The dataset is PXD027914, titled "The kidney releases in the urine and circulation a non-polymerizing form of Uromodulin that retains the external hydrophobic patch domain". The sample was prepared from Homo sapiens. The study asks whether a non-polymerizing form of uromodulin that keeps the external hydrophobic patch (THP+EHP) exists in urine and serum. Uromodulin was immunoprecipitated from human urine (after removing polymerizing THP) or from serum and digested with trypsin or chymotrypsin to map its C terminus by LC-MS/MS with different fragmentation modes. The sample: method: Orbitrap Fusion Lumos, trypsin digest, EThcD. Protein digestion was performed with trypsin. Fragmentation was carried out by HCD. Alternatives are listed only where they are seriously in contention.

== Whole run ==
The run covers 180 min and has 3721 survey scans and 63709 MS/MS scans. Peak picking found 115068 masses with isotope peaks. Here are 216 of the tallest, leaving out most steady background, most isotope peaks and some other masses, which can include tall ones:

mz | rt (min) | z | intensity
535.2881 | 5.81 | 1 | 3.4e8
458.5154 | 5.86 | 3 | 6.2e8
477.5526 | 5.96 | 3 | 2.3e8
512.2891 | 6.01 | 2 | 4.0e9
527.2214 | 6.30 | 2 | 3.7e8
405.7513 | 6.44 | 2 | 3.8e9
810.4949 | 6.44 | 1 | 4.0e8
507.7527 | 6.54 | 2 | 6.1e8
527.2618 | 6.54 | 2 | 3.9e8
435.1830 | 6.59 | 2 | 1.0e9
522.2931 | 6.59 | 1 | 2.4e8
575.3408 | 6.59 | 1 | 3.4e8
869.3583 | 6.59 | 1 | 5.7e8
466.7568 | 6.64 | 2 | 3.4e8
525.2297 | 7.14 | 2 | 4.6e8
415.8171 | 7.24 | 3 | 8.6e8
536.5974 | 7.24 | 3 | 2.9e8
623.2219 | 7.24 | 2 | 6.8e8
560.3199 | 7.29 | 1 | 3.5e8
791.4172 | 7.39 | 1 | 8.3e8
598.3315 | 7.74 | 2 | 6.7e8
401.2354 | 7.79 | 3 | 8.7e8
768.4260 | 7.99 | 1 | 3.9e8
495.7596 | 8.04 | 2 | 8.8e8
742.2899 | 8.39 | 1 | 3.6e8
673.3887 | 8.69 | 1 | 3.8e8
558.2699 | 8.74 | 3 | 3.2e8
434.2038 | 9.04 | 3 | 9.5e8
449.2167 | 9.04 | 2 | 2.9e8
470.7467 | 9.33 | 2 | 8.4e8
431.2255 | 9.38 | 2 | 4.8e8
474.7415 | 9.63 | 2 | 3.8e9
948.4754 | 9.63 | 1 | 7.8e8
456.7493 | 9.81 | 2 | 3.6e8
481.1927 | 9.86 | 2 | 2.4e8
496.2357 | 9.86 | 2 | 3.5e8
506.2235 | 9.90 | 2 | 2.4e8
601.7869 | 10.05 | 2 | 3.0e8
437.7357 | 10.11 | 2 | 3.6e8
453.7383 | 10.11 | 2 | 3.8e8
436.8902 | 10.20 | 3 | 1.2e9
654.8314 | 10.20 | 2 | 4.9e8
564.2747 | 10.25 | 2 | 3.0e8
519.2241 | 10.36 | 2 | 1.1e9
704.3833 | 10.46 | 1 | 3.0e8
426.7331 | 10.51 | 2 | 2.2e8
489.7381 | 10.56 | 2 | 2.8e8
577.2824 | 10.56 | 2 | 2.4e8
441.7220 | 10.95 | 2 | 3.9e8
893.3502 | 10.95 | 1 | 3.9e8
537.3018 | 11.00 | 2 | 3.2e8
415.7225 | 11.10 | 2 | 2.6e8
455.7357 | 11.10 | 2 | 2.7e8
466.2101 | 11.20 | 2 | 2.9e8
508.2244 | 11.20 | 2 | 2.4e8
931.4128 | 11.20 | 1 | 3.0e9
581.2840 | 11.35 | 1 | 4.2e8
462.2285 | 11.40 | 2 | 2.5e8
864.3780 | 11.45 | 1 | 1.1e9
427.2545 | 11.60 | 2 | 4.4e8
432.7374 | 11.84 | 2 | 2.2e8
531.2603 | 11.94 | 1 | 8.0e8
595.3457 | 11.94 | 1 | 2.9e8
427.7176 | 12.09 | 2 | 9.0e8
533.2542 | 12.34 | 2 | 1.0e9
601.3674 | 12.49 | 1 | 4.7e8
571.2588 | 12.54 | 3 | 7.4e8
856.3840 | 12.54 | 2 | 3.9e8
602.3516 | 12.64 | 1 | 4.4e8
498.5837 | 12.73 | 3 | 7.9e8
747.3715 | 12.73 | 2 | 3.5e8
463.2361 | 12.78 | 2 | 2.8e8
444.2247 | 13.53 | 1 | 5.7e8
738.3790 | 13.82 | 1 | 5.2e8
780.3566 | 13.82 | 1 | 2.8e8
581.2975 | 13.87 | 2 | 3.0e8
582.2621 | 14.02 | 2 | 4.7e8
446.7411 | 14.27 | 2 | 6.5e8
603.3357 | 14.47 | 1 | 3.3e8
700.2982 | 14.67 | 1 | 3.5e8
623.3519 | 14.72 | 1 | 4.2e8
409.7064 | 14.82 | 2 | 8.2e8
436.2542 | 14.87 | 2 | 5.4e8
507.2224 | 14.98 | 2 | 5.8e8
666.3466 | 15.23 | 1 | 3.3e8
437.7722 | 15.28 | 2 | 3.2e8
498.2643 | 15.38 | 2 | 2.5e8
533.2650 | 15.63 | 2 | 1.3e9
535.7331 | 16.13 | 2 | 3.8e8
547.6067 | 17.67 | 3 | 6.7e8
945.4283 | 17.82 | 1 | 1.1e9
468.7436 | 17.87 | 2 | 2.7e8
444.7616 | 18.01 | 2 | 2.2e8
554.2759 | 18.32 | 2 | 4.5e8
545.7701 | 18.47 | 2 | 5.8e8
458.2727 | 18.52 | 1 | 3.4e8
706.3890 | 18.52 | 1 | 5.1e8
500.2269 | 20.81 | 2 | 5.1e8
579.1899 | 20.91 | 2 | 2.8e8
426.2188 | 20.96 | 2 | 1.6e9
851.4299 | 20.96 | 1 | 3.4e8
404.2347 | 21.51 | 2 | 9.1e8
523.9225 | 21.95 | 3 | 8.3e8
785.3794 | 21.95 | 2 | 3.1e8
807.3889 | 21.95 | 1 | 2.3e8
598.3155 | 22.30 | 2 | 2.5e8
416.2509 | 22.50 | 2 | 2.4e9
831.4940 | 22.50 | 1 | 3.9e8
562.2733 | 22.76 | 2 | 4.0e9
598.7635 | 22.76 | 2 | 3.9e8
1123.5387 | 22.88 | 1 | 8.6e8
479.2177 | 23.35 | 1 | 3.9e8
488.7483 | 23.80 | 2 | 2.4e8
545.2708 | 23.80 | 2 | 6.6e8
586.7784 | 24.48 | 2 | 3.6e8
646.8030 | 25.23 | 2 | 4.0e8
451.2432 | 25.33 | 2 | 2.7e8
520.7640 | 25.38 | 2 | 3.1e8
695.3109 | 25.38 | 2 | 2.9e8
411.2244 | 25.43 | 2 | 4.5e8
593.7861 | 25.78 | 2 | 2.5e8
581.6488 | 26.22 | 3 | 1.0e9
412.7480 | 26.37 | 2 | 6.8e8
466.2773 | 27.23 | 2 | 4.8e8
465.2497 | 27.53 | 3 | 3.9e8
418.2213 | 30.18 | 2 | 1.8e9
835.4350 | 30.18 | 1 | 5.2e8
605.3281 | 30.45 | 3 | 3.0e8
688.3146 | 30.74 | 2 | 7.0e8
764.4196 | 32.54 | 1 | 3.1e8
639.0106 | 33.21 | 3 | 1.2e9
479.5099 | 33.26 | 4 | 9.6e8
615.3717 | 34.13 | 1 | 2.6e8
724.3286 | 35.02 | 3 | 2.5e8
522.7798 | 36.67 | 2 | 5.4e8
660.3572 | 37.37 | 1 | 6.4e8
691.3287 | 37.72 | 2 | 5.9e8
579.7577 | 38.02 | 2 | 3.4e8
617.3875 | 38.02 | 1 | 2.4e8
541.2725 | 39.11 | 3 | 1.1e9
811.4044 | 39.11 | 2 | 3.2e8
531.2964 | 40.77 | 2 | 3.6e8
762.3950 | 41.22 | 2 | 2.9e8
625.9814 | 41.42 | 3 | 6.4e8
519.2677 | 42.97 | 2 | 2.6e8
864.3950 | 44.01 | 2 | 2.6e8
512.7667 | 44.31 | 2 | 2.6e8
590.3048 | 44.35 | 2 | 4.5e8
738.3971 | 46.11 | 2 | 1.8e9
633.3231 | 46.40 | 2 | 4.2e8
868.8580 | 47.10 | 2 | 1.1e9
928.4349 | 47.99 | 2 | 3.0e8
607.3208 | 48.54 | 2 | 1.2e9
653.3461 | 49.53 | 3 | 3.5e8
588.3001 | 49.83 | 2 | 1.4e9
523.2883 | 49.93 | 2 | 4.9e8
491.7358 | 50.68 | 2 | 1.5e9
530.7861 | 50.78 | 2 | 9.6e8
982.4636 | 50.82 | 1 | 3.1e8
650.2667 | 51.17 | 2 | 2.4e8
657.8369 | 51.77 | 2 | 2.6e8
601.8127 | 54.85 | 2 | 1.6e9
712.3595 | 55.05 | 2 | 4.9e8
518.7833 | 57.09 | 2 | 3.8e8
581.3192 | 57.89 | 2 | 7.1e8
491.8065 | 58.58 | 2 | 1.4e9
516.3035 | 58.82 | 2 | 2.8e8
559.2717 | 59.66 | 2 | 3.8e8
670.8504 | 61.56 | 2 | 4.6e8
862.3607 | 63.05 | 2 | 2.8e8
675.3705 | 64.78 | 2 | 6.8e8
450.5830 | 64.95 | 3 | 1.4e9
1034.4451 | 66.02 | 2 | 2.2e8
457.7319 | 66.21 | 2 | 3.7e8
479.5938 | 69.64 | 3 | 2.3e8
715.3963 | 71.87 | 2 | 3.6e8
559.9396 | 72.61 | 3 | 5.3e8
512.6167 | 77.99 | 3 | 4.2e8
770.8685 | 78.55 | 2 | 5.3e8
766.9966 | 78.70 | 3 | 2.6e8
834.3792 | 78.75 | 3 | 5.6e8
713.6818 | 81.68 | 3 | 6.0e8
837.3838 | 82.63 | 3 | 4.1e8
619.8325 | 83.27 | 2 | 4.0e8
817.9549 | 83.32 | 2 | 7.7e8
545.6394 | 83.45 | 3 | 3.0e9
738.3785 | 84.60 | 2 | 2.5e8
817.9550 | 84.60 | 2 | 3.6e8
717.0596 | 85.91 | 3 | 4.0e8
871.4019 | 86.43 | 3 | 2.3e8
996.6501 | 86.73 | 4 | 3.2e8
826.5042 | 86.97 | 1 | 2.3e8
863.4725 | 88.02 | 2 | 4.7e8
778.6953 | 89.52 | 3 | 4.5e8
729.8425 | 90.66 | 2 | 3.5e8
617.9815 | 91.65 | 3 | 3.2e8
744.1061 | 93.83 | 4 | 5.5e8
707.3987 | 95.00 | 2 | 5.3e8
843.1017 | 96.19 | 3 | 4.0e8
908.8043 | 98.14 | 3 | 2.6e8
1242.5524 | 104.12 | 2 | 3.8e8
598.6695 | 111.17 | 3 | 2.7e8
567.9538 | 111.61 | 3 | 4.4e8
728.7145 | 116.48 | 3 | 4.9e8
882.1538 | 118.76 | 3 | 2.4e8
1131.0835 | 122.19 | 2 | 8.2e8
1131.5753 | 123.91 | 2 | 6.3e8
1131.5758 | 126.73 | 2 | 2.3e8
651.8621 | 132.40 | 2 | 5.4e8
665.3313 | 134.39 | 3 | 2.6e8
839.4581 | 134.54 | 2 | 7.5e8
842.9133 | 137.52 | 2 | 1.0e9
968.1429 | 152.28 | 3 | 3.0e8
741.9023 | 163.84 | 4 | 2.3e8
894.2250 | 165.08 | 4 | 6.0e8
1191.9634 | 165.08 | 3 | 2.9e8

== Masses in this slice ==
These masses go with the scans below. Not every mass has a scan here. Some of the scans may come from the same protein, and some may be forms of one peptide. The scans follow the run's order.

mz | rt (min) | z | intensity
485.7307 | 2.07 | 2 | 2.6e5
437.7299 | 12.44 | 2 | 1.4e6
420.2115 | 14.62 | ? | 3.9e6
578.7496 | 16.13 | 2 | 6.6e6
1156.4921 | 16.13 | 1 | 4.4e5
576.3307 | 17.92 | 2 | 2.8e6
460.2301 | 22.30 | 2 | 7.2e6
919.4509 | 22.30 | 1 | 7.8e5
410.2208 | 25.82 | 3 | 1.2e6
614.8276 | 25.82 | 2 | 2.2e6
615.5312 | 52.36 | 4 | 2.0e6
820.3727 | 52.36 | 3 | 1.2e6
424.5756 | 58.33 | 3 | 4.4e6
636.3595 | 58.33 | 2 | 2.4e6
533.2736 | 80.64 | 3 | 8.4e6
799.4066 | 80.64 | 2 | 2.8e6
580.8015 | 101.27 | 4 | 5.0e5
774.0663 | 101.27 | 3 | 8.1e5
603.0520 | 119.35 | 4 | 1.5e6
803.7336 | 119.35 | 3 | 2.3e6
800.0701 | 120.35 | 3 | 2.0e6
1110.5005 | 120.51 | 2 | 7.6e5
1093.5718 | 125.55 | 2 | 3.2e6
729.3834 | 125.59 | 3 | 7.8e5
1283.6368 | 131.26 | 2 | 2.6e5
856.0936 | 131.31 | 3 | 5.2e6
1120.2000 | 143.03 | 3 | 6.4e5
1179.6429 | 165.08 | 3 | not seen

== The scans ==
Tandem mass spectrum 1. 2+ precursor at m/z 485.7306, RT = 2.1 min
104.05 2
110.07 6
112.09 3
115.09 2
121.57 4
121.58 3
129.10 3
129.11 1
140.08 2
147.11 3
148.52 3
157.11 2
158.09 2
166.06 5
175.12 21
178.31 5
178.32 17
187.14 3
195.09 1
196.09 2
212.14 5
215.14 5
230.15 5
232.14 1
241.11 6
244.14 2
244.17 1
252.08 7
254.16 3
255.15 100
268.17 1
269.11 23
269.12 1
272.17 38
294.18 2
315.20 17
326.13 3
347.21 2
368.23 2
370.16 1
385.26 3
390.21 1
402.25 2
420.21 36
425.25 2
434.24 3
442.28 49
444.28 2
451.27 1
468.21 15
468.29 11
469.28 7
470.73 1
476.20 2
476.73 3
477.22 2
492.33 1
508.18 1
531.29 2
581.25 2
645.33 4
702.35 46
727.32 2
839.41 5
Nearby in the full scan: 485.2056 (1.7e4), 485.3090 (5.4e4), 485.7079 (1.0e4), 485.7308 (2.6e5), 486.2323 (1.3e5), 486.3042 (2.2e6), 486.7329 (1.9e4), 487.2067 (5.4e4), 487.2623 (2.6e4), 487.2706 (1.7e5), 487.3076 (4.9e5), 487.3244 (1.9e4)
Proposed peptides:
1) MHGNEAVGR (almost certain, 99%)
From: Carboxypeptidase E (CPE, P16870)
Peaks accounted for: Imm-M at 104.05, Imm-H at 110.07, Imm-R-NH3 at 112.09, Imm-R at 129.11, y1-H2O at 157.11, y1-NH3 at 158.09, y1 at 175.12, y2 at 232.14, a2 at 241.11, b2 at 269.11, b3 at 326.13, y4 at 402.25, y8(2+) at 420.21, parent-H2O(2+) at 476.73, parent-NH3(2+) at 477.22, y5 at 531.29, y6 at 645.33, y7 at 702.35, y8 at 839.41

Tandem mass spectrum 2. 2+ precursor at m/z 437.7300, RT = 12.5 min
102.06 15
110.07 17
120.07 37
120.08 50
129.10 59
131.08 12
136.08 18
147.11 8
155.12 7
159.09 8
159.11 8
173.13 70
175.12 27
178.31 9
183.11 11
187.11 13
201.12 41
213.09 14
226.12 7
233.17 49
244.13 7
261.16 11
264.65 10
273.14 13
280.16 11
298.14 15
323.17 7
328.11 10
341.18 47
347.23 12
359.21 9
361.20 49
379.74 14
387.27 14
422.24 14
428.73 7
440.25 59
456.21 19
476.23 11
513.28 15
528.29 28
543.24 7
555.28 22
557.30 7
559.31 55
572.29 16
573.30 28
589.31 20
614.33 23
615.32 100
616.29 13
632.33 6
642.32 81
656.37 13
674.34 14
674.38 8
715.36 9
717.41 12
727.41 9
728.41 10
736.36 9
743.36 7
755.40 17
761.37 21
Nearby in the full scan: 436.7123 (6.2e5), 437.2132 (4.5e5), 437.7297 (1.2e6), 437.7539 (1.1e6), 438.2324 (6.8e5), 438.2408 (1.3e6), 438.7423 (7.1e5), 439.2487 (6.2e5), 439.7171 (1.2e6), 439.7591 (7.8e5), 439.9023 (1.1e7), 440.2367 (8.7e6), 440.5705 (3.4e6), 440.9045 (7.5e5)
Proposed peptides:
1) TQIPDTVT (less likely, 20%)
2) LSTNHFR (less likely, 15%)
From: Amino acid transporter heavy chain SLC3A1 (SLC3A1, Q07837), if the peptide is right
Peaks accounted for under the best match: y1-H2O at 102.06, y1 at 120.07, y2-H2O at 201.12, b2-NH3 at 213.09, b4-H2O at 422.24, parent-H2O(2+) at 428.73, b4 at 440.25, b5 at 555.28, b7 at 755.40

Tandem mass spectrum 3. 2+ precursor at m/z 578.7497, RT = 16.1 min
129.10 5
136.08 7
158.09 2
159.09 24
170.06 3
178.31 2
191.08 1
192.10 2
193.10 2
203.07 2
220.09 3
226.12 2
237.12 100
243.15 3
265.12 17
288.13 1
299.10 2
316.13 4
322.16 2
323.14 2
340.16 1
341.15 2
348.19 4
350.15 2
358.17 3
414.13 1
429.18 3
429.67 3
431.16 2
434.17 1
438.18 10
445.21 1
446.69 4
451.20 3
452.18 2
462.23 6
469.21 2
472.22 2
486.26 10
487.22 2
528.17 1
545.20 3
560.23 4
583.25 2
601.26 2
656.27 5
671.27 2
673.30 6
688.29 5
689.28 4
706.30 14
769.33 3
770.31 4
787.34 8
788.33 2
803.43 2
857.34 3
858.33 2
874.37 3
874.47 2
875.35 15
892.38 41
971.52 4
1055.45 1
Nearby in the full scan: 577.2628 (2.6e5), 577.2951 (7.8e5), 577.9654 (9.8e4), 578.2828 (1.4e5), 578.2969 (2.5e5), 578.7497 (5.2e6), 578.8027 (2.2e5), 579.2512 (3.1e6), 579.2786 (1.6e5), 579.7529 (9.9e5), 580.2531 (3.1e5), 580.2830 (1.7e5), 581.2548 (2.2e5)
Proposed peptides:
1) TYWEDNKNS (almost certain, 99%)
From: Carboxypeptidase E (CPE, P16870)
Peaks accounted for: Imm-Y at 136.08, Imm-W at 159.09, y2-NH3 at 203.07, y2 at 220.09, a2 at 237.12, internal NK at 243.15, b2 at 265.12, internal WE-CO at 288.13, internal WE at 316.13, internal YW-CO at 322.16, y3 at 348.19, internal YW at 350.15, internal DNK at 358.17, internal WED at 431.16, y7-NH3(2+) at 438.18, y4-NH3 at 445.21, y7(2+) at 446.69, b3 at 451.20, y4 at 462.23, b7(2+) at 469.21, internal DNKN at 472.22, internal EDNK at 487.22, internal WEDN at 545.20, y5-NH3 at 560.23, y6-H2O at 688.29, y6-NH3 at 689.28, y6 at 706.30, y7-H2O at 874.37, y7-NH3 at 875.35, y7 at 892.38, y8 at 1055.45

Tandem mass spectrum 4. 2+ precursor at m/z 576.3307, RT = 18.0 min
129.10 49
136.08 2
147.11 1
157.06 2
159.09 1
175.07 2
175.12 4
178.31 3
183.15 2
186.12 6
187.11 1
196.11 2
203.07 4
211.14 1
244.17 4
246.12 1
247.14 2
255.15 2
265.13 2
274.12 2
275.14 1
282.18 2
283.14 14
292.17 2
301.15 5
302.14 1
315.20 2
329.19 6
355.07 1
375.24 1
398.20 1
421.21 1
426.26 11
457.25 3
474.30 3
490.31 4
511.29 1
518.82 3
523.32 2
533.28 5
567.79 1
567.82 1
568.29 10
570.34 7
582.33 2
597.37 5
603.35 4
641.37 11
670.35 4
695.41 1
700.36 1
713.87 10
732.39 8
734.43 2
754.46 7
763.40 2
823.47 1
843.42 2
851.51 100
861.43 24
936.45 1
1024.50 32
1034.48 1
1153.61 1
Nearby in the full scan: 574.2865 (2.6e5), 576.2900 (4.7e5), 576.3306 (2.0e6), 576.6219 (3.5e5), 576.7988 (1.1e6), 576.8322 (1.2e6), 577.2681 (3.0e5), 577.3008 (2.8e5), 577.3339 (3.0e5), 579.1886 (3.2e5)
Proposed peptides:
1) DGKPLALQPGR (almost certain, 99%)
From: Roundabout homolog 4 (ROBO4, Q8WZ75)
Peaks accounted for: y1 at 175.12, internal PL-CO at 183.15, internal GK at 186.12, internal PL at 211.14, b5-H2O(2+) at 247.14, internal PLA at 282.18, b3-H2O at 283.14, b3 at 301.15, y3 at 329.19, b4 at 398.20, y8(2+) at 426.26, y4 at 457.25, y9(2+) at 490.31, b5 at 511.29, y10(2+) at 518.82, internal PLALQ at 523.32, parent-NH3(2+) at 567.82, y5 at 570.34, b6 at 582.33, y6 at 641.37, b7 at 695.41, y7 at 754.46, b8 at 823.47, y8 at 851.51

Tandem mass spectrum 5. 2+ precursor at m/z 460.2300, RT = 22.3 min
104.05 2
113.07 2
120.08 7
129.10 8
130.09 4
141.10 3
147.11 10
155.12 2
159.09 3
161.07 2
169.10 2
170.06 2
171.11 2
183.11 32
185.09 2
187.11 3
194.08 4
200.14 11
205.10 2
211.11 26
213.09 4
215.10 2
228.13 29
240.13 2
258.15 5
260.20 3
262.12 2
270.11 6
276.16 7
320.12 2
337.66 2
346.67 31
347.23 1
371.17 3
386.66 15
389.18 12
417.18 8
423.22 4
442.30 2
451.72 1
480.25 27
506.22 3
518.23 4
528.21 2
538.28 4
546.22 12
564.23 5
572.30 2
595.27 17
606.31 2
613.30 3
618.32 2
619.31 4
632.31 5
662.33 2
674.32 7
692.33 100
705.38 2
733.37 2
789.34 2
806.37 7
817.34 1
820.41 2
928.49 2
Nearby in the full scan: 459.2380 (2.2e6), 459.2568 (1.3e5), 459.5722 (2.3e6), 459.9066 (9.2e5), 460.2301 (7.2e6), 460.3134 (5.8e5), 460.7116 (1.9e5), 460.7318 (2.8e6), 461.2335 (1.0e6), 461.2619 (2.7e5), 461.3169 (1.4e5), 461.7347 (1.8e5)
Proposed peptides:
1) LNPDGFEK (almost certain, 99%)
From: Carboxypeptidase E (CPE, P16870)
Peaks accounted for: Imm-F at 120.08, y1-H2O at 129.10, y1-NH3 at 130.09, y1 at 147.11, internal PD-CO at 185.09, a2 at 200.14, internal GF at 205.10, b2-NH3 at 211.11, internal PD at 213.09, b2 at 228.13, y2-H2O at 258.15, internal PDG at 270.11, y2 at 276.16, internal DGF at 320.12, y6-H2O(2+) at 337.66, y6(2+) at 346.67, internal PDGF at 417.18, y3 at 423.22, parent-NH3(2+) at 451.72, y4 at 480.25, internal PDGFE at 546.22, y5 at 595.27, y6-H2O at 674.32, y6 at 692.33, y7-NH3 at 789.34, y7 at 806.37

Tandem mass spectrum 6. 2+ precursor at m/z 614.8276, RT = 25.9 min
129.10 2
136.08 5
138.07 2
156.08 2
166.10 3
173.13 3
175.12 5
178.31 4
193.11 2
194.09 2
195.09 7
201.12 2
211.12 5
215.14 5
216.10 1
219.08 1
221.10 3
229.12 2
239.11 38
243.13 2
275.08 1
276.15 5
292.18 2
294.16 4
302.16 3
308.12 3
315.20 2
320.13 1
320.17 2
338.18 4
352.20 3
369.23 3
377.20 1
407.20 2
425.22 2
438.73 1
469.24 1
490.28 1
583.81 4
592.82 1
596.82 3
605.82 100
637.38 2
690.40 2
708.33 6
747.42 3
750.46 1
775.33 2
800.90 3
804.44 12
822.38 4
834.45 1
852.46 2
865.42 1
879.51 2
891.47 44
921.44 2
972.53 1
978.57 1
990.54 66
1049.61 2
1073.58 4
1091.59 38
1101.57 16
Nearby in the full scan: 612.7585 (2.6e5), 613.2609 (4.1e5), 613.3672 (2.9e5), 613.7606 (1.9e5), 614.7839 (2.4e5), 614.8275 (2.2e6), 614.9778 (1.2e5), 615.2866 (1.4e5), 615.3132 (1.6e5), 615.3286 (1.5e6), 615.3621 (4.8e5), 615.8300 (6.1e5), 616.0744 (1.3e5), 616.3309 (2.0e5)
Proposed peptides:
1) HTVSGGSLLMAR (almost certain, 99%)
From: Roundabout homolog 4 (ROBO4, Q8WZ75)
Peaks accounted for: internal TV-CO at 173.13, y1 at 175.12, internal TV at 201.12, a2 at 211.12, b2-H2O at 221.10, b2 at 239.11, b3-H2O at 320.17, b3 at 338.18, y3 at 377.20, b4-H2O at 407.20, b4 at 425.22, y4 at 490.28, parent-H2O(2+) at 605.82, y6 at 690.40, y7 at 747.42, y8 at 804.44, b9-H2O at 834.45, b9 at 852.46, y9 at 891.47, y10-H2O at 972.53, y10 at 990.54, y11-H2O at 1073.58, y11 at 1091.59

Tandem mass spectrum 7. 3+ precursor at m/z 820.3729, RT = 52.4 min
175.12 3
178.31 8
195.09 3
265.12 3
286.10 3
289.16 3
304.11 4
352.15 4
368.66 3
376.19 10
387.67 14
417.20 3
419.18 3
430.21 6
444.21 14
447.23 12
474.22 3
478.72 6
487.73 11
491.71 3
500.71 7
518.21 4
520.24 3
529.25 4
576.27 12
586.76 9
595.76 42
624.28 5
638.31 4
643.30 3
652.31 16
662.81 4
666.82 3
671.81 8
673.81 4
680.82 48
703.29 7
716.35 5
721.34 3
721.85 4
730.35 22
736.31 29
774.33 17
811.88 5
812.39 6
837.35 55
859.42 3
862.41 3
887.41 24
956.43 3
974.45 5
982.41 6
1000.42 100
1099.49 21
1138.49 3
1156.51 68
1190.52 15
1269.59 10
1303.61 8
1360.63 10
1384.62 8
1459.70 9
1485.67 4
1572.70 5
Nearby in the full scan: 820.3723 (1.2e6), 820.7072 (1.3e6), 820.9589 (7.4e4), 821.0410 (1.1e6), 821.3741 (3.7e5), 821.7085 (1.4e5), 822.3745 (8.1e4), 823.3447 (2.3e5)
Proposed peptides:
1) GHAHDGQALSTDLGVYTC(cam)EASNR (almost certain, 99%)
From: Roundabout homolog 4 (ROBO4, Q8WZ75)
Peaks accounted for: y1 at 175.12, b2 at 195.09, internal YT at 265.12, internal STD-H2O at 286.10, y2 at 289.16, internal STD at 304.11, b7(2+) at 352.15, y6(2+) at 368.66, y3 at 376.19, b8(2+) at 387.67, internal LSTD at 417.20, y7(2+) at 419.18, b9(2+) at 444.21, y4 at 447.23, b10-H2O(2+) at 478.72, b10(2+) at 487.73, y8-H2O(2+) at 491.71, y8(2+) at 500.71, b5 at 518.21, b11-H2O(2+) at 529.25, y5 at 576.27, b12-H2O(2+) at 586.76, b12(2+) at 595.76, b13-H2O(2+) at 643.30, b13(2+) at 652.31, b14-H2O(2+) at 671.81, b14(2+) at 680.82, b7 at 703.29, b15-H2O(2+) at 721.34, b15-H2O(2+) isotope at 721.85, b15(2+) at 730.35, y6 at 736.31, b8 at 774.33, b16(2+) at 811.88, b16(2+) isotope at 812.39, y7 at 837.35, a9 at 859.42, b17(2+) at 862.41, b9 at 887.41, b10-H2O at 956.43, b10 at 974.45, y8-H2O at 982.41, y8 at 1000.42, y9 at 1099.49, y10-H2O at 1138.49, y10 at 1156.51, b12 at 1190.52, y11 at 1269.59, b13 at 1303.61, b14 at 1360.63, y12 at 1384.62, b15 at 1459.70, y13 at 1485.67, y14 at 1572.70

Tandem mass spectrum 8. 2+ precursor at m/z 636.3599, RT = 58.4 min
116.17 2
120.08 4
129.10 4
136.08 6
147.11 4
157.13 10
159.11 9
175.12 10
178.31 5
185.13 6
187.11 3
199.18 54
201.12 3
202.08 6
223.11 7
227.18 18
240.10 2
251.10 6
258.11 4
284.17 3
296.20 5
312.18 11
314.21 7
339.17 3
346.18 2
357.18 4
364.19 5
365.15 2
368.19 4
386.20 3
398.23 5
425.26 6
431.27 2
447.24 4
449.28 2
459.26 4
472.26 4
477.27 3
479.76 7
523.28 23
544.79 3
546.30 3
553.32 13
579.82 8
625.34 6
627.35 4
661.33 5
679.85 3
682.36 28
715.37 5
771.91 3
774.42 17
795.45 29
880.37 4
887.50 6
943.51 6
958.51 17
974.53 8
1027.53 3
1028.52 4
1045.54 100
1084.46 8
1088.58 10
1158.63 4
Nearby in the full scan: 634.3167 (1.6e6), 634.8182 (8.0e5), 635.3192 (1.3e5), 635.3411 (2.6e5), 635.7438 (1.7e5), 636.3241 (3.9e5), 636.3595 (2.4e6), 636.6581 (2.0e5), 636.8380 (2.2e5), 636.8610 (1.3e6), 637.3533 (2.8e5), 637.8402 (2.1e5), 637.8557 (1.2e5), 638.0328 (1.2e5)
Proposed peptides:
1) LISYLEQIHR (almost certain, 99%)
From: Carboxypeptidase E (CPE, P16870)
Peaks accounted for: Imm-Y at 136.08, y1 at 175.12, a2 at 199.18, internal IS at 201.12, internal SY-CO at 223.11, b2 at 227.18, internal EQ-H2O at 240.10, internal SY at 251.10, internal EQ at 258.11, b3-H2O at 296.20, y2 at 312.18, b3 at 314.21, internal ISY-H2O at 346.18, internal ISY at 364.19, y6(2+) at 398.23, y3 at 425.26, a4 at 449.28, b4-H2O at 459.26, b4 at 477.27, y7(2+) at 479.76, y8(2+) at 523.28, y4 at 553.32, y9(2+) at 579.82, parent-H2O(2+) at 627.35, y5 at 682.36, y6 at 795.45, b8-NH3 at 943.51, y7 at 958.51, y8-H2O at 1027.53, y8-NH3 at 1028.52, y8 at 1045.54, y9 at 1158.63

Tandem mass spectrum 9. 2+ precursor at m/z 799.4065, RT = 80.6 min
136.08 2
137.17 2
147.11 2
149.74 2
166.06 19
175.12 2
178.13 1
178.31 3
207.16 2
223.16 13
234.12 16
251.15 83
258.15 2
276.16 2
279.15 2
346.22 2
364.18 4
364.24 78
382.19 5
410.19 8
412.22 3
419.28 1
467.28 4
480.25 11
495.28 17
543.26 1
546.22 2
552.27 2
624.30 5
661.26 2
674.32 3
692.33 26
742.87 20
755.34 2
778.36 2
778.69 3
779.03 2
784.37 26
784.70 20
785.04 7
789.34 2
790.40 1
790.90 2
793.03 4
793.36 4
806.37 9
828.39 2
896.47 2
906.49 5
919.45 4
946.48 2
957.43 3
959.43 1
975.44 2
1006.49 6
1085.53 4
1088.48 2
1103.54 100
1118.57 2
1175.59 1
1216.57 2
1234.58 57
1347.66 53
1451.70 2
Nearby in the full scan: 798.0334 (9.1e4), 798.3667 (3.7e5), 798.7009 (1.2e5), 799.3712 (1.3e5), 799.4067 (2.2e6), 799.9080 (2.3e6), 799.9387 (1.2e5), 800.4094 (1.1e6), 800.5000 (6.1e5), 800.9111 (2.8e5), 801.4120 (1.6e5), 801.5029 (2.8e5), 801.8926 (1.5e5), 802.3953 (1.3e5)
Compared with scan 5, the neutral mass is about 678.35 Da heavier. Shared peaks include scan 5's y1, y2, y4, y6 and y7. Moved by the same mass: that scan's b2 to 906.49 (b8 here).
Proposed peptides:
1) IHIMPSLNPDGFEK (almost certain, 99%)
From: Carboxypeptidase E (CPE, P16870)
Peaks accounted for: y1 at 147.11, a2 at 223.16, b2 at 251.15, y2-H2O at 258.15, y2 at 276.16, b3-H2O at 346.22, b3 at 364.24, internal HIM at 382.19, internal PSLN at 412.22, a4 at 467.28, y4 at 480.25, b4 at 495.28, internal PDGFE at 546.22, y10(2+) at 552.27, internal PSLNPD at 624.30, y6-H2O at 674.32, y6 at 692.33, y13(2+) at 742.87, y7-NH3 at 789.34, parent-H2O(2+) at 790.40, parent-H2O(2+) isotope at 790.90, y7 at 806.37, b8 at 906.49, y8 at 919.45, y9 at 1006.49, y10-H2O at 1085.53, y10 at 1103.54, b10 at 1118.57, b11 at 1175.59, y11-H2O at 1216.57, y11 at 1234.58, y12 at 1347.66, b13 at 1451.70

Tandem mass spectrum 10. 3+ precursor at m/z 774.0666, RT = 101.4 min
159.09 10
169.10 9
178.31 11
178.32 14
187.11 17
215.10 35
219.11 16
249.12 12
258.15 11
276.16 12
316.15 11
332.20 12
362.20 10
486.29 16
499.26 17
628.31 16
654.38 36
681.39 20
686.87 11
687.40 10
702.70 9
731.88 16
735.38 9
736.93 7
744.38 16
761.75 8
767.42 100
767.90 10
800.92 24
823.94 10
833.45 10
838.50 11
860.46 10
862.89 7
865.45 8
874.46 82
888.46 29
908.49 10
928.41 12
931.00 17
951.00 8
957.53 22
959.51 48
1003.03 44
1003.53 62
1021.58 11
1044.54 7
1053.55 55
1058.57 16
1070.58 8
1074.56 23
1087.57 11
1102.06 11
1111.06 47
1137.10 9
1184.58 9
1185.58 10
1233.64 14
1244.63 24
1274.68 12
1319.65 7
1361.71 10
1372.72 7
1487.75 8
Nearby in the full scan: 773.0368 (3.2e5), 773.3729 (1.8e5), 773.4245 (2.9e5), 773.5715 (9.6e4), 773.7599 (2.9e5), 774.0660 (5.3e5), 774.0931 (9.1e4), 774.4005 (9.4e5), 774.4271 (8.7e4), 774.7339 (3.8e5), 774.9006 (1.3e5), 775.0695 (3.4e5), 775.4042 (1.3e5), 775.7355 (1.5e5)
Proposed peptides:
1) VDTSGIFLDKGEGLIFEHNTK (almost certain, 99%)
From: Amino acid transporter heavy chain SLC3A1 (SLC3A1, Q07837)
Peaks accounted for: a2 at 187.11, b2 at 215.10, internal SGI at 258.15, b3 at 316.15, y3 at 362.20, y4 at 499.26, y5 at 628.31, y12(2+) at 686.87, y19(3+) at 702.70, y13-H2O(2+) at 735.38, y13(2+) at 744.38, y14(2+) at 800.92, b8 at 833.45, y15-H2O(2+) at 865.45, y15(2+) at 874.46, y7 at 888.46, y16(2+) at 931.00, y17-NH3(2+) at 951.00, y17(2+) at 959.51, y18(2+) at 1003.03, y18(2+) isotope at 1003.53, y19-H2O(2+) at 1044.54, y19(2+) at 1053.55, y9 at 1058.57, y20-H2O(2+) at 1102.06, y20(2+) at 1111.06, y11 at 1244.63, b13 at 1319.65, y12 at 1372.72, y13 at 1487.75

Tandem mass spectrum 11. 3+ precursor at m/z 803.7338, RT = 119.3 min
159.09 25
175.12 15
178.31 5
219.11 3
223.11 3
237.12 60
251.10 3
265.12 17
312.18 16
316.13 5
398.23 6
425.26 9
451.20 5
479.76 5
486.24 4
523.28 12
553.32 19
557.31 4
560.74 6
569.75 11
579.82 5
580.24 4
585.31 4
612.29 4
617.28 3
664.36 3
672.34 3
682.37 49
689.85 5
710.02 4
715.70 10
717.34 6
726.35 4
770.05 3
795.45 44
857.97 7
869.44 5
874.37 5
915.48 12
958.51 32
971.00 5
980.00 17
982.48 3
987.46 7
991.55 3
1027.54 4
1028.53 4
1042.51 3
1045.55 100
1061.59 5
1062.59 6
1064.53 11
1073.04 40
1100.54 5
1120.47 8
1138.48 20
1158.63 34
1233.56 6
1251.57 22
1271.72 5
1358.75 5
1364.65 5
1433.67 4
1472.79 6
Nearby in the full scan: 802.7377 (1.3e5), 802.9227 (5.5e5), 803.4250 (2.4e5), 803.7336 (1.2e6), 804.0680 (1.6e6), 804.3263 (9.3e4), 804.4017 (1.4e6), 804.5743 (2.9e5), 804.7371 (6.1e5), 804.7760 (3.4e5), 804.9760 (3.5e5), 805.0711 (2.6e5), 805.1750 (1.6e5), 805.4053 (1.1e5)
Compared with scan 8, this peptide measures about 1137.47 Da heavier. Shared peaks include scan 8's y6, y6(2+), y7, y7(2+), y8, y8(2+), y9 and y9(2+). Moved by the same mass: that scan's b2 to 1364.65 (b11 here).
Proposed peptides:
1) TYWEDNKNSLISYLEQIHR (almost certain, 99%)
From: Carboxypeptidase E (CPE, P16870)
Peaks accounted for: Imm-W at 159.09, y1 at 175.12, internal SY-CO at 223.11, a2 at 237.12, internal SY at 251.10, b2 at 265.12, y2 at 312.18, internal WE at 316.13, y6(2+) at 398.23, y3 at 425.26, b3 at 451.20, y7(2+) at 479.76, y8(2+) at 523.28, y4 at 553.32, b9-H2O(2+) at 560.74, b9(2+) at 569.75, y9(2+) at 579.82, b4 at 580.24, b10-H2O(2+) at 617.28, y5-H2O at 664.36, y5 at 682.37, y17(3+) at 715.70, b12-H2O(2+) at 717.34, b12(2+) at 726.35, y18(3+) at 770.05, y6 at 795.45, y14(2+) at 857.97, y15(2+) at 915.48, y7 at 958.51, y16-H2O(2+) at 971.00, y16(2+) at 980.00, y8-H2O at 1027.54, y8-NH3 at 1028.53, y8 at 1045.55, y17-NH3(2+) at 1064.53, y17(2+) at 1073.04, b9-H2O at 1120.47, b9 at 1138.48, y9 at 1158.63, b10-H2O at 1233.56, b10 at 1251.57, y10 at 1271.72, y11 at 1358.75, b11 at 1364.65, b12-H2O at 1433.67, y12 at 1472.79

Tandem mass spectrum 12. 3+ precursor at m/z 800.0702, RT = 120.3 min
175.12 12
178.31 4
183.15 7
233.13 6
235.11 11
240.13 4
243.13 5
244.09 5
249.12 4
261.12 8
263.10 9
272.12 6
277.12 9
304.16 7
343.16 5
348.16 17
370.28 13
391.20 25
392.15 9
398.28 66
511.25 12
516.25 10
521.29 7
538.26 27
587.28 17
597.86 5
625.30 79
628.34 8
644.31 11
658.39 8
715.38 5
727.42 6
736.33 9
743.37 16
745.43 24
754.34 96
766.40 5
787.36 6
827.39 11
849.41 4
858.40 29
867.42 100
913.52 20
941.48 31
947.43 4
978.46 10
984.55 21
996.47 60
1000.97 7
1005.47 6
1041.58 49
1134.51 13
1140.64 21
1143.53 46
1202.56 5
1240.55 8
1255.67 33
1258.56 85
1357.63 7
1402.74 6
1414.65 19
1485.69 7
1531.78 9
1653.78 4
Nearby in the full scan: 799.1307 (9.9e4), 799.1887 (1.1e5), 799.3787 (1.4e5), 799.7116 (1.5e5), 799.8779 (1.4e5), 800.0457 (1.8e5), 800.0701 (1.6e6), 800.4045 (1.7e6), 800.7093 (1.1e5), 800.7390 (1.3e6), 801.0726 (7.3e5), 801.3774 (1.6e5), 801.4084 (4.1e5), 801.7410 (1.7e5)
Proposed peptides:
1) KVAVPYSPAAGVDFELESFSER (almost certain, 99%)
From: Carboxypeptidase E (CPE, P16870)
Peaks accounted for: y1 at 175.12, internal SF at 235.11, internal PAA at 240.13, internal EL at 243.13, internal FE-CO at 249.12, y4-NH3(2+) at 261.12, internal DF at 263.10, internal GVD at 272.12, internal FE at 277.12, y2 at 304.16, internal AGVD at 343.16, internal PYS at 348.16, a4 at 370.28, y3 at 391.20, internal DFE at 392.15, b4 at 398.28, internal PAAGVD at 511.25, internal PYSPA at 516.25, b11(2+) at 521.29, y4 at 538.26, internal PYSPAA at 587.28, y5 at 625.30, b13(2+) at 628.34, b6 at 658.39, b7-H2O at 727.42, y6-H2O at 736.33, b7 at 745.43, y6 at 754.34, b15(2+) at 766.40, y15(2+) at 827.39, y7-H2O at 849.41, y7 at 867.42, b9 at 913.52, y8-H2O at 978.46, b10 at 984.55, y8 at 996.47, y18(2+) at 1000.97, b11 at 1041.58, b12 at 1140.64, y9 at 1143.53, y10-H2O at 1240.55, b13 at 1255.67, y10 at 1258.56, y11 at 1357.63, b14 at 1402.74, y12 at 1414.65, y13 at 1485.69, b15 at 1531.78, y15 at 1653.78

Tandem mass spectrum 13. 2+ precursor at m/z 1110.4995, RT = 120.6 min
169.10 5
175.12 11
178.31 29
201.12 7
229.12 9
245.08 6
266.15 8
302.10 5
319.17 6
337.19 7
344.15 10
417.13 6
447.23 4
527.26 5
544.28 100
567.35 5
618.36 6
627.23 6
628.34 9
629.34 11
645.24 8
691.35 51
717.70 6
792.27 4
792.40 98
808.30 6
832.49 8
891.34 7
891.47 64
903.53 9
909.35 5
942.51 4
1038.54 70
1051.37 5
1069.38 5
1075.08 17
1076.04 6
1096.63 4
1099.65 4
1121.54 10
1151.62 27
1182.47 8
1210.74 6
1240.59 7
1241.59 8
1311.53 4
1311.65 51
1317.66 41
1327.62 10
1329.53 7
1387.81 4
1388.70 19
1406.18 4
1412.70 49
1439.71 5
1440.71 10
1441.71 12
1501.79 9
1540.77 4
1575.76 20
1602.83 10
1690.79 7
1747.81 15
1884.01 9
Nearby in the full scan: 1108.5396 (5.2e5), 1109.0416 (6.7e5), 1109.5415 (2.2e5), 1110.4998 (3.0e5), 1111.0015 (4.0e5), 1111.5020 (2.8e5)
Proposed peptides:
1) VEDEGN(deam)YTC(cam)LFVTFPQGSR (almost certain, 99%)
From: Poliovirus receptor (PVR, P15151)
Peaks accounted for: y1 at 175.12, a2 at 201.12, b2 at 229.12, internal ED at 245.08, internal DEG at 302.10, y3 at 319.17, b3 at 344.15, internal DEGN(deam) at 417.13, y4 at 447.23, y5-NH3 at 527.26, y5 at 544.28, b6-H2O at 627.23, b6 at 645.24, y6 at 691.35, y7 at 792.40, b7 at 808.30, b8-H2O at 891.34, y8 at 891.47, b8 at 909.35, y9 at 1038.54, b9-H2O at 1051.37, b9 at 1069.38, y10 at 1151.62, b10 at 1182.47, b11-H2O at 1311.53, y11 at 1311.65, b11 at 1329.53, y12 at 1412.70, y13 at 1575.76, y14 at 1690.79, y15 at 1747.81

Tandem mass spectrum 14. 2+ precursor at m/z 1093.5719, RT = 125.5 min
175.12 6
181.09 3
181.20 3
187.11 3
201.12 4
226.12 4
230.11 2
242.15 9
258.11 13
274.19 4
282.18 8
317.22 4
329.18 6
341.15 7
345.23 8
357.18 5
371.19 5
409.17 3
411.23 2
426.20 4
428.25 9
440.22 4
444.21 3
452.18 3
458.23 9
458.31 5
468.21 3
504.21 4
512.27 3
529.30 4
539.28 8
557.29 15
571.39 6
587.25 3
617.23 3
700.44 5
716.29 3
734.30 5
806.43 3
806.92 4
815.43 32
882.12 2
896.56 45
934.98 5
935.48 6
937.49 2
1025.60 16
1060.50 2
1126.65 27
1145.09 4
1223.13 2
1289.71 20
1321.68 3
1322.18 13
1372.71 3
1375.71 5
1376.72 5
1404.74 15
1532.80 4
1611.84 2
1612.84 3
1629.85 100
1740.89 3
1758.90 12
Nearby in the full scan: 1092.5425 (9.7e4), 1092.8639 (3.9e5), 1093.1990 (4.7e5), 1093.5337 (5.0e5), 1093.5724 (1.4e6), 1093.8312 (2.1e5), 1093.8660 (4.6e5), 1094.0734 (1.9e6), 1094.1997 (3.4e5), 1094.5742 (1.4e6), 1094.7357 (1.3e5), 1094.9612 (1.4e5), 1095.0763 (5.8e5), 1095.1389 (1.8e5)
Proposed peptides:
1) VSIQEPQDYTEPVELLAVR (almost certain, 99%)
From: Roundabout homolog 4 (ROBO4, Q8WZ75)
Peaks accounted for: y1 at 175.12, b2 at 187.11, internal SI at 201.12, internal PQ at 226.12, internal QE-CO at 230.11, internal IQ at 242.15, internal QE at 258.11, y2 at 274.19, b3-H2O at 282.18, internal SIQ at 329.18, internal PQD at 341.15, y3 at 345.23, internal IQE at 371.19, b4-NH3 at 411.23, b4 at 428.25, internal SIQE at 458.23, y4 at 458.31, internal PQDY at 504.21, a5 at 529.30, b5-H2O at 539.28, b5 at 557.29, y5 at 571.39, y6 at 700.44, internal PQDYTE at 734.30, y14-H2O(2+) at 806.43, y14-NH3(2+) at 806.92, y14(2+) at 815.43, y8 at 896.56, y16-H2O(2+) at 934.98, y16-H2O(2+) isotope at 935.48, y9 at 1025.60, b9 at 1060.50, y10 at 1126.65, y11 at 1289.71, y12 at 1404.74, y13 at 1532.80, y14-H2O at 1611.84, y14-NH3 at 1612.84, y14 at 1629.85, y15-H2O at 1740.89, y15 at 1758.90

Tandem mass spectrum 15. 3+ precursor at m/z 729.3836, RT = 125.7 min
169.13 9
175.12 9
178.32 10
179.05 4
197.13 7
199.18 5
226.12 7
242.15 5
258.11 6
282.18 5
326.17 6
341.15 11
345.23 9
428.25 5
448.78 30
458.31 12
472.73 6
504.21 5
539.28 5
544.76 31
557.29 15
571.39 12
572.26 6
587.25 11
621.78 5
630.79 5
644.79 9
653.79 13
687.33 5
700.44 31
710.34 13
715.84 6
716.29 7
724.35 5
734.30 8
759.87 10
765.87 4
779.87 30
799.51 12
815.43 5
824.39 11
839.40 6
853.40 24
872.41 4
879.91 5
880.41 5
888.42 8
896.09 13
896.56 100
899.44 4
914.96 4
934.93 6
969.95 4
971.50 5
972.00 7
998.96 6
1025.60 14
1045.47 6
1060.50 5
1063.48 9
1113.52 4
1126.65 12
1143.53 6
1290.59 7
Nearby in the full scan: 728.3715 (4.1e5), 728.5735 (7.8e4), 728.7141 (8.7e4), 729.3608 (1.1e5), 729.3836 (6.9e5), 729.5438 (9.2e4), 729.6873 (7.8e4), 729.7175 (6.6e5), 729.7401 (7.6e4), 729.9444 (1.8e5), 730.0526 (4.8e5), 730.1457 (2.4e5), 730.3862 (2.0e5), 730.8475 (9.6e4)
Same neutral mass as scan 14, at another charge and at about the same time. The peaks in common include that scan's y3, y4, y5, y6, y8, y9, y10 and y14(2+).
Proposed peptides:
1) VSIQEPQDYTEPVELLAVR (almost certain, 99%)
From: Roundabout homolog 4 (ROBO4, Q8WZ75)
Peaks accounted for: internal PV-CO at 169.13, y1 at 175.12, internal PV at 197.13, internal PQ at 226.12, internal IQ at 242.15, internal QE at 258.11, b3-H2O at 282.18, internal EPV at 326.17, internal PQD at 341.15, y3 at 345.23, b4 at 428.25, y8(2+) at 448.78, y4 at 458.31, internal PQDY at 504.21, b5-H2O at 539.28, b5 at 557.29, y5 at 571.39, y6 at 700.44, internal PQDYTE at 734.30, y7 at 799.51, y14(2+) at 815.43, b8-NH3 at 880.41, y8 at 896.56, y9 at 1025.60, b9 at 1060.50, y10 at 1126.65, b10-H2O at 1143.53, b11 at 1290.59

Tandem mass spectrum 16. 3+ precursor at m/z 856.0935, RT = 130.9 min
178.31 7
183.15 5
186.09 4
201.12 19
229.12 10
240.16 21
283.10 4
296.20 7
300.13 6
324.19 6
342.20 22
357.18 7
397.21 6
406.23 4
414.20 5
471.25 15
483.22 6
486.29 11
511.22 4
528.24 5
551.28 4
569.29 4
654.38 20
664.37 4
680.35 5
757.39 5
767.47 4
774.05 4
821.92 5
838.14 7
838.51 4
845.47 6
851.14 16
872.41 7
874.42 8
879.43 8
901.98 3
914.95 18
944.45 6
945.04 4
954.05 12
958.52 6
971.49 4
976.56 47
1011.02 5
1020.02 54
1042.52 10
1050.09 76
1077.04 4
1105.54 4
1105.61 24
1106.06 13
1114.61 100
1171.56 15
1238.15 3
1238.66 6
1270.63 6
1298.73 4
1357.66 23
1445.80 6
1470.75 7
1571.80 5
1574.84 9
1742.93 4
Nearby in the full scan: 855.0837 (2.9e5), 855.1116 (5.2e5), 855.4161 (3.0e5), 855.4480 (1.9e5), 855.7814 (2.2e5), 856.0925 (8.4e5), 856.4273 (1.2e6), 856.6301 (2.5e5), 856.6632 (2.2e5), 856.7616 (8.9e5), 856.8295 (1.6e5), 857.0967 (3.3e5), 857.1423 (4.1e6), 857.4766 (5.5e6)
Proposed peptides:
1) DLQGNPIAN(deam)ATISVEGIDHDVTSAK (almost certain, 99%)
From: Carboxypeptidase E (CPE, P16870)
Peaks accounted for: a2 at 201.12, b2 at 229.12, internal QGN at 300.13, b3 at 357.18, internal PIAN(deam) at 397.21, y4 at 406.23, b4 at 414.20, b5-NH3 at 511.22, b5 at 528.24, internal PIAN(deam)AT at 569.29, y7 at 757.39, y16(2+) at 821.92, y8 at 872.41, y17(2+) at 879.43, y18(2+) at 914.95, y19(2+) at 971.49, y20-H2O(2+) at 1011.02, y20(2+) at 1020.02, y10 at 1042.52, y21(2+) at 1077.04, y11 at 1171.56, y12 at 1270.63, y13 at 1357.66, y14 at 1470.75, y15 at 1571.80

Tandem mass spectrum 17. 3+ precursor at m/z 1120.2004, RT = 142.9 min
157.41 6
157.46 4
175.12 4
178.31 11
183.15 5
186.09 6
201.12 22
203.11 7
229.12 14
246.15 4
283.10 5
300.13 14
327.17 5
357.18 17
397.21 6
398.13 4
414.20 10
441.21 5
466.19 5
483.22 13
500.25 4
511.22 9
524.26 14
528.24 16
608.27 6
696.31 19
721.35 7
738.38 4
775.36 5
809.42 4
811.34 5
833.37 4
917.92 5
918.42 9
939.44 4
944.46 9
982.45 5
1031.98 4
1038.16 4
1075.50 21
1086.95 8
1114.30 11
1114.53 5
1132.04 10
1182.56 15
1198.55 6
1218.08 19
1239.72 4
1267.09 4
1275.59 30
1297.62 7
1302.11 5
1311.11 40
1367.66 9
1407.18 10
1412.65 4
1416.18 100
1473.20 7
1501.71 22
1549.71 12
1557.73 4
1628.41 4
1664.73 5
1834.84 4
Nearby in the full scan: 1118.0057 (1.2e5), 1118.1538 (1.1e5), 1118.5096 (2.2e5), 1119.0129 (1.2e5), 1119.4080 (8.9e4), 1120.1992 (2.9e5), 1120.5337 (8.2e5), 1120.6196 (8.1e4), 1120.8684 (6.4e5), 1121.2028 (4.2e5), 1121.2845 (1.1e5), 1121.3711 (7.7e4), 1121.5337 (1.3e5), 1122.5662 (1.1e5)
Against scan 16, the neutral mass is about 792.32 Da heavier. Shared peaks include scan 16's b2, b3, b4 and b5. Shifted by that mass, divided by the ion's charge: scan 16's y4 to 1198.55 (y10 here), y7 to 1549.71 (y13 here), y8 to 1664.73 (y14 here), y10 to 1834.84 (y16 here), y16(2+) to 1218.08 (y22(2+) here).
Proposed peptides:
1) DLQGNPIAN(deam)ATISVEGIDHDVTSAKDGDYWR (almost certain, 99%)
From: Carboxypeptidase E (CPE, P16870)
Peaks accounted for: y1 at 175.12, internal QG at 186.09, a2 at 201.12, b2 at 229.12, internal QGN at 300.13, b3 at 357.18, internal PIAN(deam) at 397.21, b4 at 414.20, a5 at 500.25, b5-NH3 at 511.22, y3 at 524.26, b5 at 528.24, b6-NH3 at 608.27, y5 at 696.31, b7-NH3 at 721.35, b7 at 738.38, y13(2+) at 775.36, b8 at 809.42, y6 at 811.34, y16(2+) at 917.92, y16(2+) isotope at 918.42, y7 at 939.44, y17(2+) at 982.45, y18(2+) at 1031.98, y19(2+) at 1075.50, parent-NH3(3+) at 1114.53, y20(2+) at 1132.04, y21(2+) at 1182.56, y10 at 1198.55, y22(2+) at 1218.08, y23-NH3(2+) at 1267.09, y23(2+) at 1275.59, y11 at 1297.62, y24-H2O(2+) at 1302.11, y24(2+) at 1311.11, y25(2+) at 1367.66, y26-H2O(2+) at 1407.18, y12 at 1412.65, y26(2+) at 1416.18, y27(2+) at 1473.20, y28(2+) at 1501.71, y13 at 1549.71, y14 at 1664.73, y16 at 1834.84

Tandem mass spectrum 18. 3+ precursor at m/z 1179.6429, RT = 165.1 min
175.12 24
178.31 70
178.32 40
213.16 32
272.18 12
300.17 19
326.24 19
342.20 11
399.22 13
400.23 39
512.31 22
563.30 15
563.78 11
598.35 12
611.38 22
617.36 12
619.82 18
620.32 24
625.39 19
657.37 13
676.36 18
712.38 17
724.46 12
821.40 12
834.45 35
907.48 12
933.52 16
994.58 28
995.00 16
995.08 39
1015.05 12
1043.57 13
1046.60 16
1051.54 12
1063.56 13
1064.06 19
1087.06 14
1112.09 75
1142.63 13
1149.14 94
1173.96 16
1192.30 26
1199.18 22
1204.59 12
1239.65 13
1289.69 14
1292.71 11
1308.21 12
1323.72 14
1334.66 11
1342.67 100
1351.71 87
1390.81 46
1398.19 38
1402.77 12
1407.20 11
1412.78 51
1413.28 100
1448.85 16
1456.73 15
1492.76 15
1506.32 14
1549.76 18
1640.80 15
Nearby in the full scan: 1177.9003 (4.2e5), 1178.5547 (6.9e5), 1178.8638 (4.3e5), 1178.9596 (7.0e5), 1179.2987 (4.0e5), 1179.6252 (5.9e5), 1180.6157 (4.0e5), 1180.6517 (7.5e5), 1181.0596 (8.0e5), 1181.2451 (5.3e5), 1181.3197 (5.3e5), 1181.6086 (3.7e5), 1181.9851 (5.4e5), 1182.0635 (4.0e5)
Proposed peptides: unidentified

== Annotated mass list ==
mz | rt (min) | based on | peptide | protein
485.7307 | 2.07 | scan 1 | MHGNEAVGR | CPE
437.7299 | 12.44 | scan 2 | TQIPDTVT (only a guess) | SLC3A1, if the peptide is right
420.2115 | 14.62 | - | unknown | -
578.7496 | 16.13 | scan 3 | TYWEDNKNS | CPE
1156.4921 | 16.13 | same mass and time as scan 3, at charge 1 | TYWEDNKNS | CPE
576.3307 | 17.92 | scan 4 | DGKPLALQPGR | ROBO4
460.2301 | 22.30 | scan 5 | LNPDGFEK | CPE
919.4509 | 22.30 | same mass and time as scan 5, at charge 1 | LNPDGFEK | CPE
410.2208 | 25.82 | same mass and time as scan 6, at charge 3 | HTVSGGSLLMAR | ROBO4
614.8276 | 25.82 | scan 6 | HTVSGGSLLMAR | ROBO4
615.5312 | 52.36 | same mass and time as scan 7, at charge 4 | GHAHDGQALSTDLGVYTC(cam)EASNR | ROBO4
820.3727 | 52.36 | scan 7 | GHAHDGQALSTDLGVYTC(cam)EASNR | ROBO4
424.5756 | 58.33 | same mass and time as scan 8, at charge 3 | LISYLEQIHR | CPE
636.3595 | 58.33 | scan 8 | LISYLEQIHR | CPE
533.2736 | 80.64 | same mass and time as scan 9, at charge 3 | IHIMPSLNPDGFEK | CPE
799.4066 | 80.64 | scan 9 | IHIMPSLNPDGFEK | CPE
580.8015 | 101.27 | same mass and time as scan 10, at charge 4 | VDTSGIFLDKGEGLIFEHNTK | SLC3A1
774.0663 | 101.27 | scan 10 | VDTSGIFLDKGEGLIFEHNTK | SLC3A1
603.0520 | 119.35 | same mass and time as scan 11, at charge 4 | TYWEDNKNSLISYLEQIHR | CPE
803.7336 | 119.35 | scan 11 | TYWEDNKNSLISYLEQIHR | CPE
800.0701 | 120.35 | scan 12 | KVAVPYSPAAGVDFELESFSER | CPE
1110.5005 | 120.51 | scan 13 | VEDEGN(deam)YTC(cam)LFVTFPQGSR | PVR
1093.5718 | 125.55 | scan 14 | VSIQEPQDYTEPVELLAVR | ROBO4
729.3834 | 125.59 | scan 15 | VSIQEPQDYTEPVELLAVR | ROBO4
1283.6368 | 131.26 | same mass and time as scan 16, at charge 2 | DLQGNPIAN(deam)ATISVEGIDHDVTSAK | CPE
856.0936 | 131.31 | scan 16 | DLQGNPIAN(deam)ATISVEGIDHDVTSAK | CPE
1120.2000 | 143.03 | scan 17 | DLQGNPIAN(deam)ATISVEGIDHDVTSAKDGDYWR | CPE
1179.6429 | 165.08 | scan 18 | unknown | -

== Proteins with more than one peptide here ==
- Scans 1, 3, 5, 8, 9, 11, 12, 16 and 17: 9 peptides of Carboxypeptidase E (CPE, P16870). These scans cover residues 113-121, 151-164, 356-374, 382-412 and 434-455 of its 476 residues.
- Scans 4, 6, 7, 14 and 15: 4 peptides of Roundabout homolog 4 (ROBO4, Q8WZ75). These scans cover residues 97-119, 174-196 and 223-241 of its 1007 residues.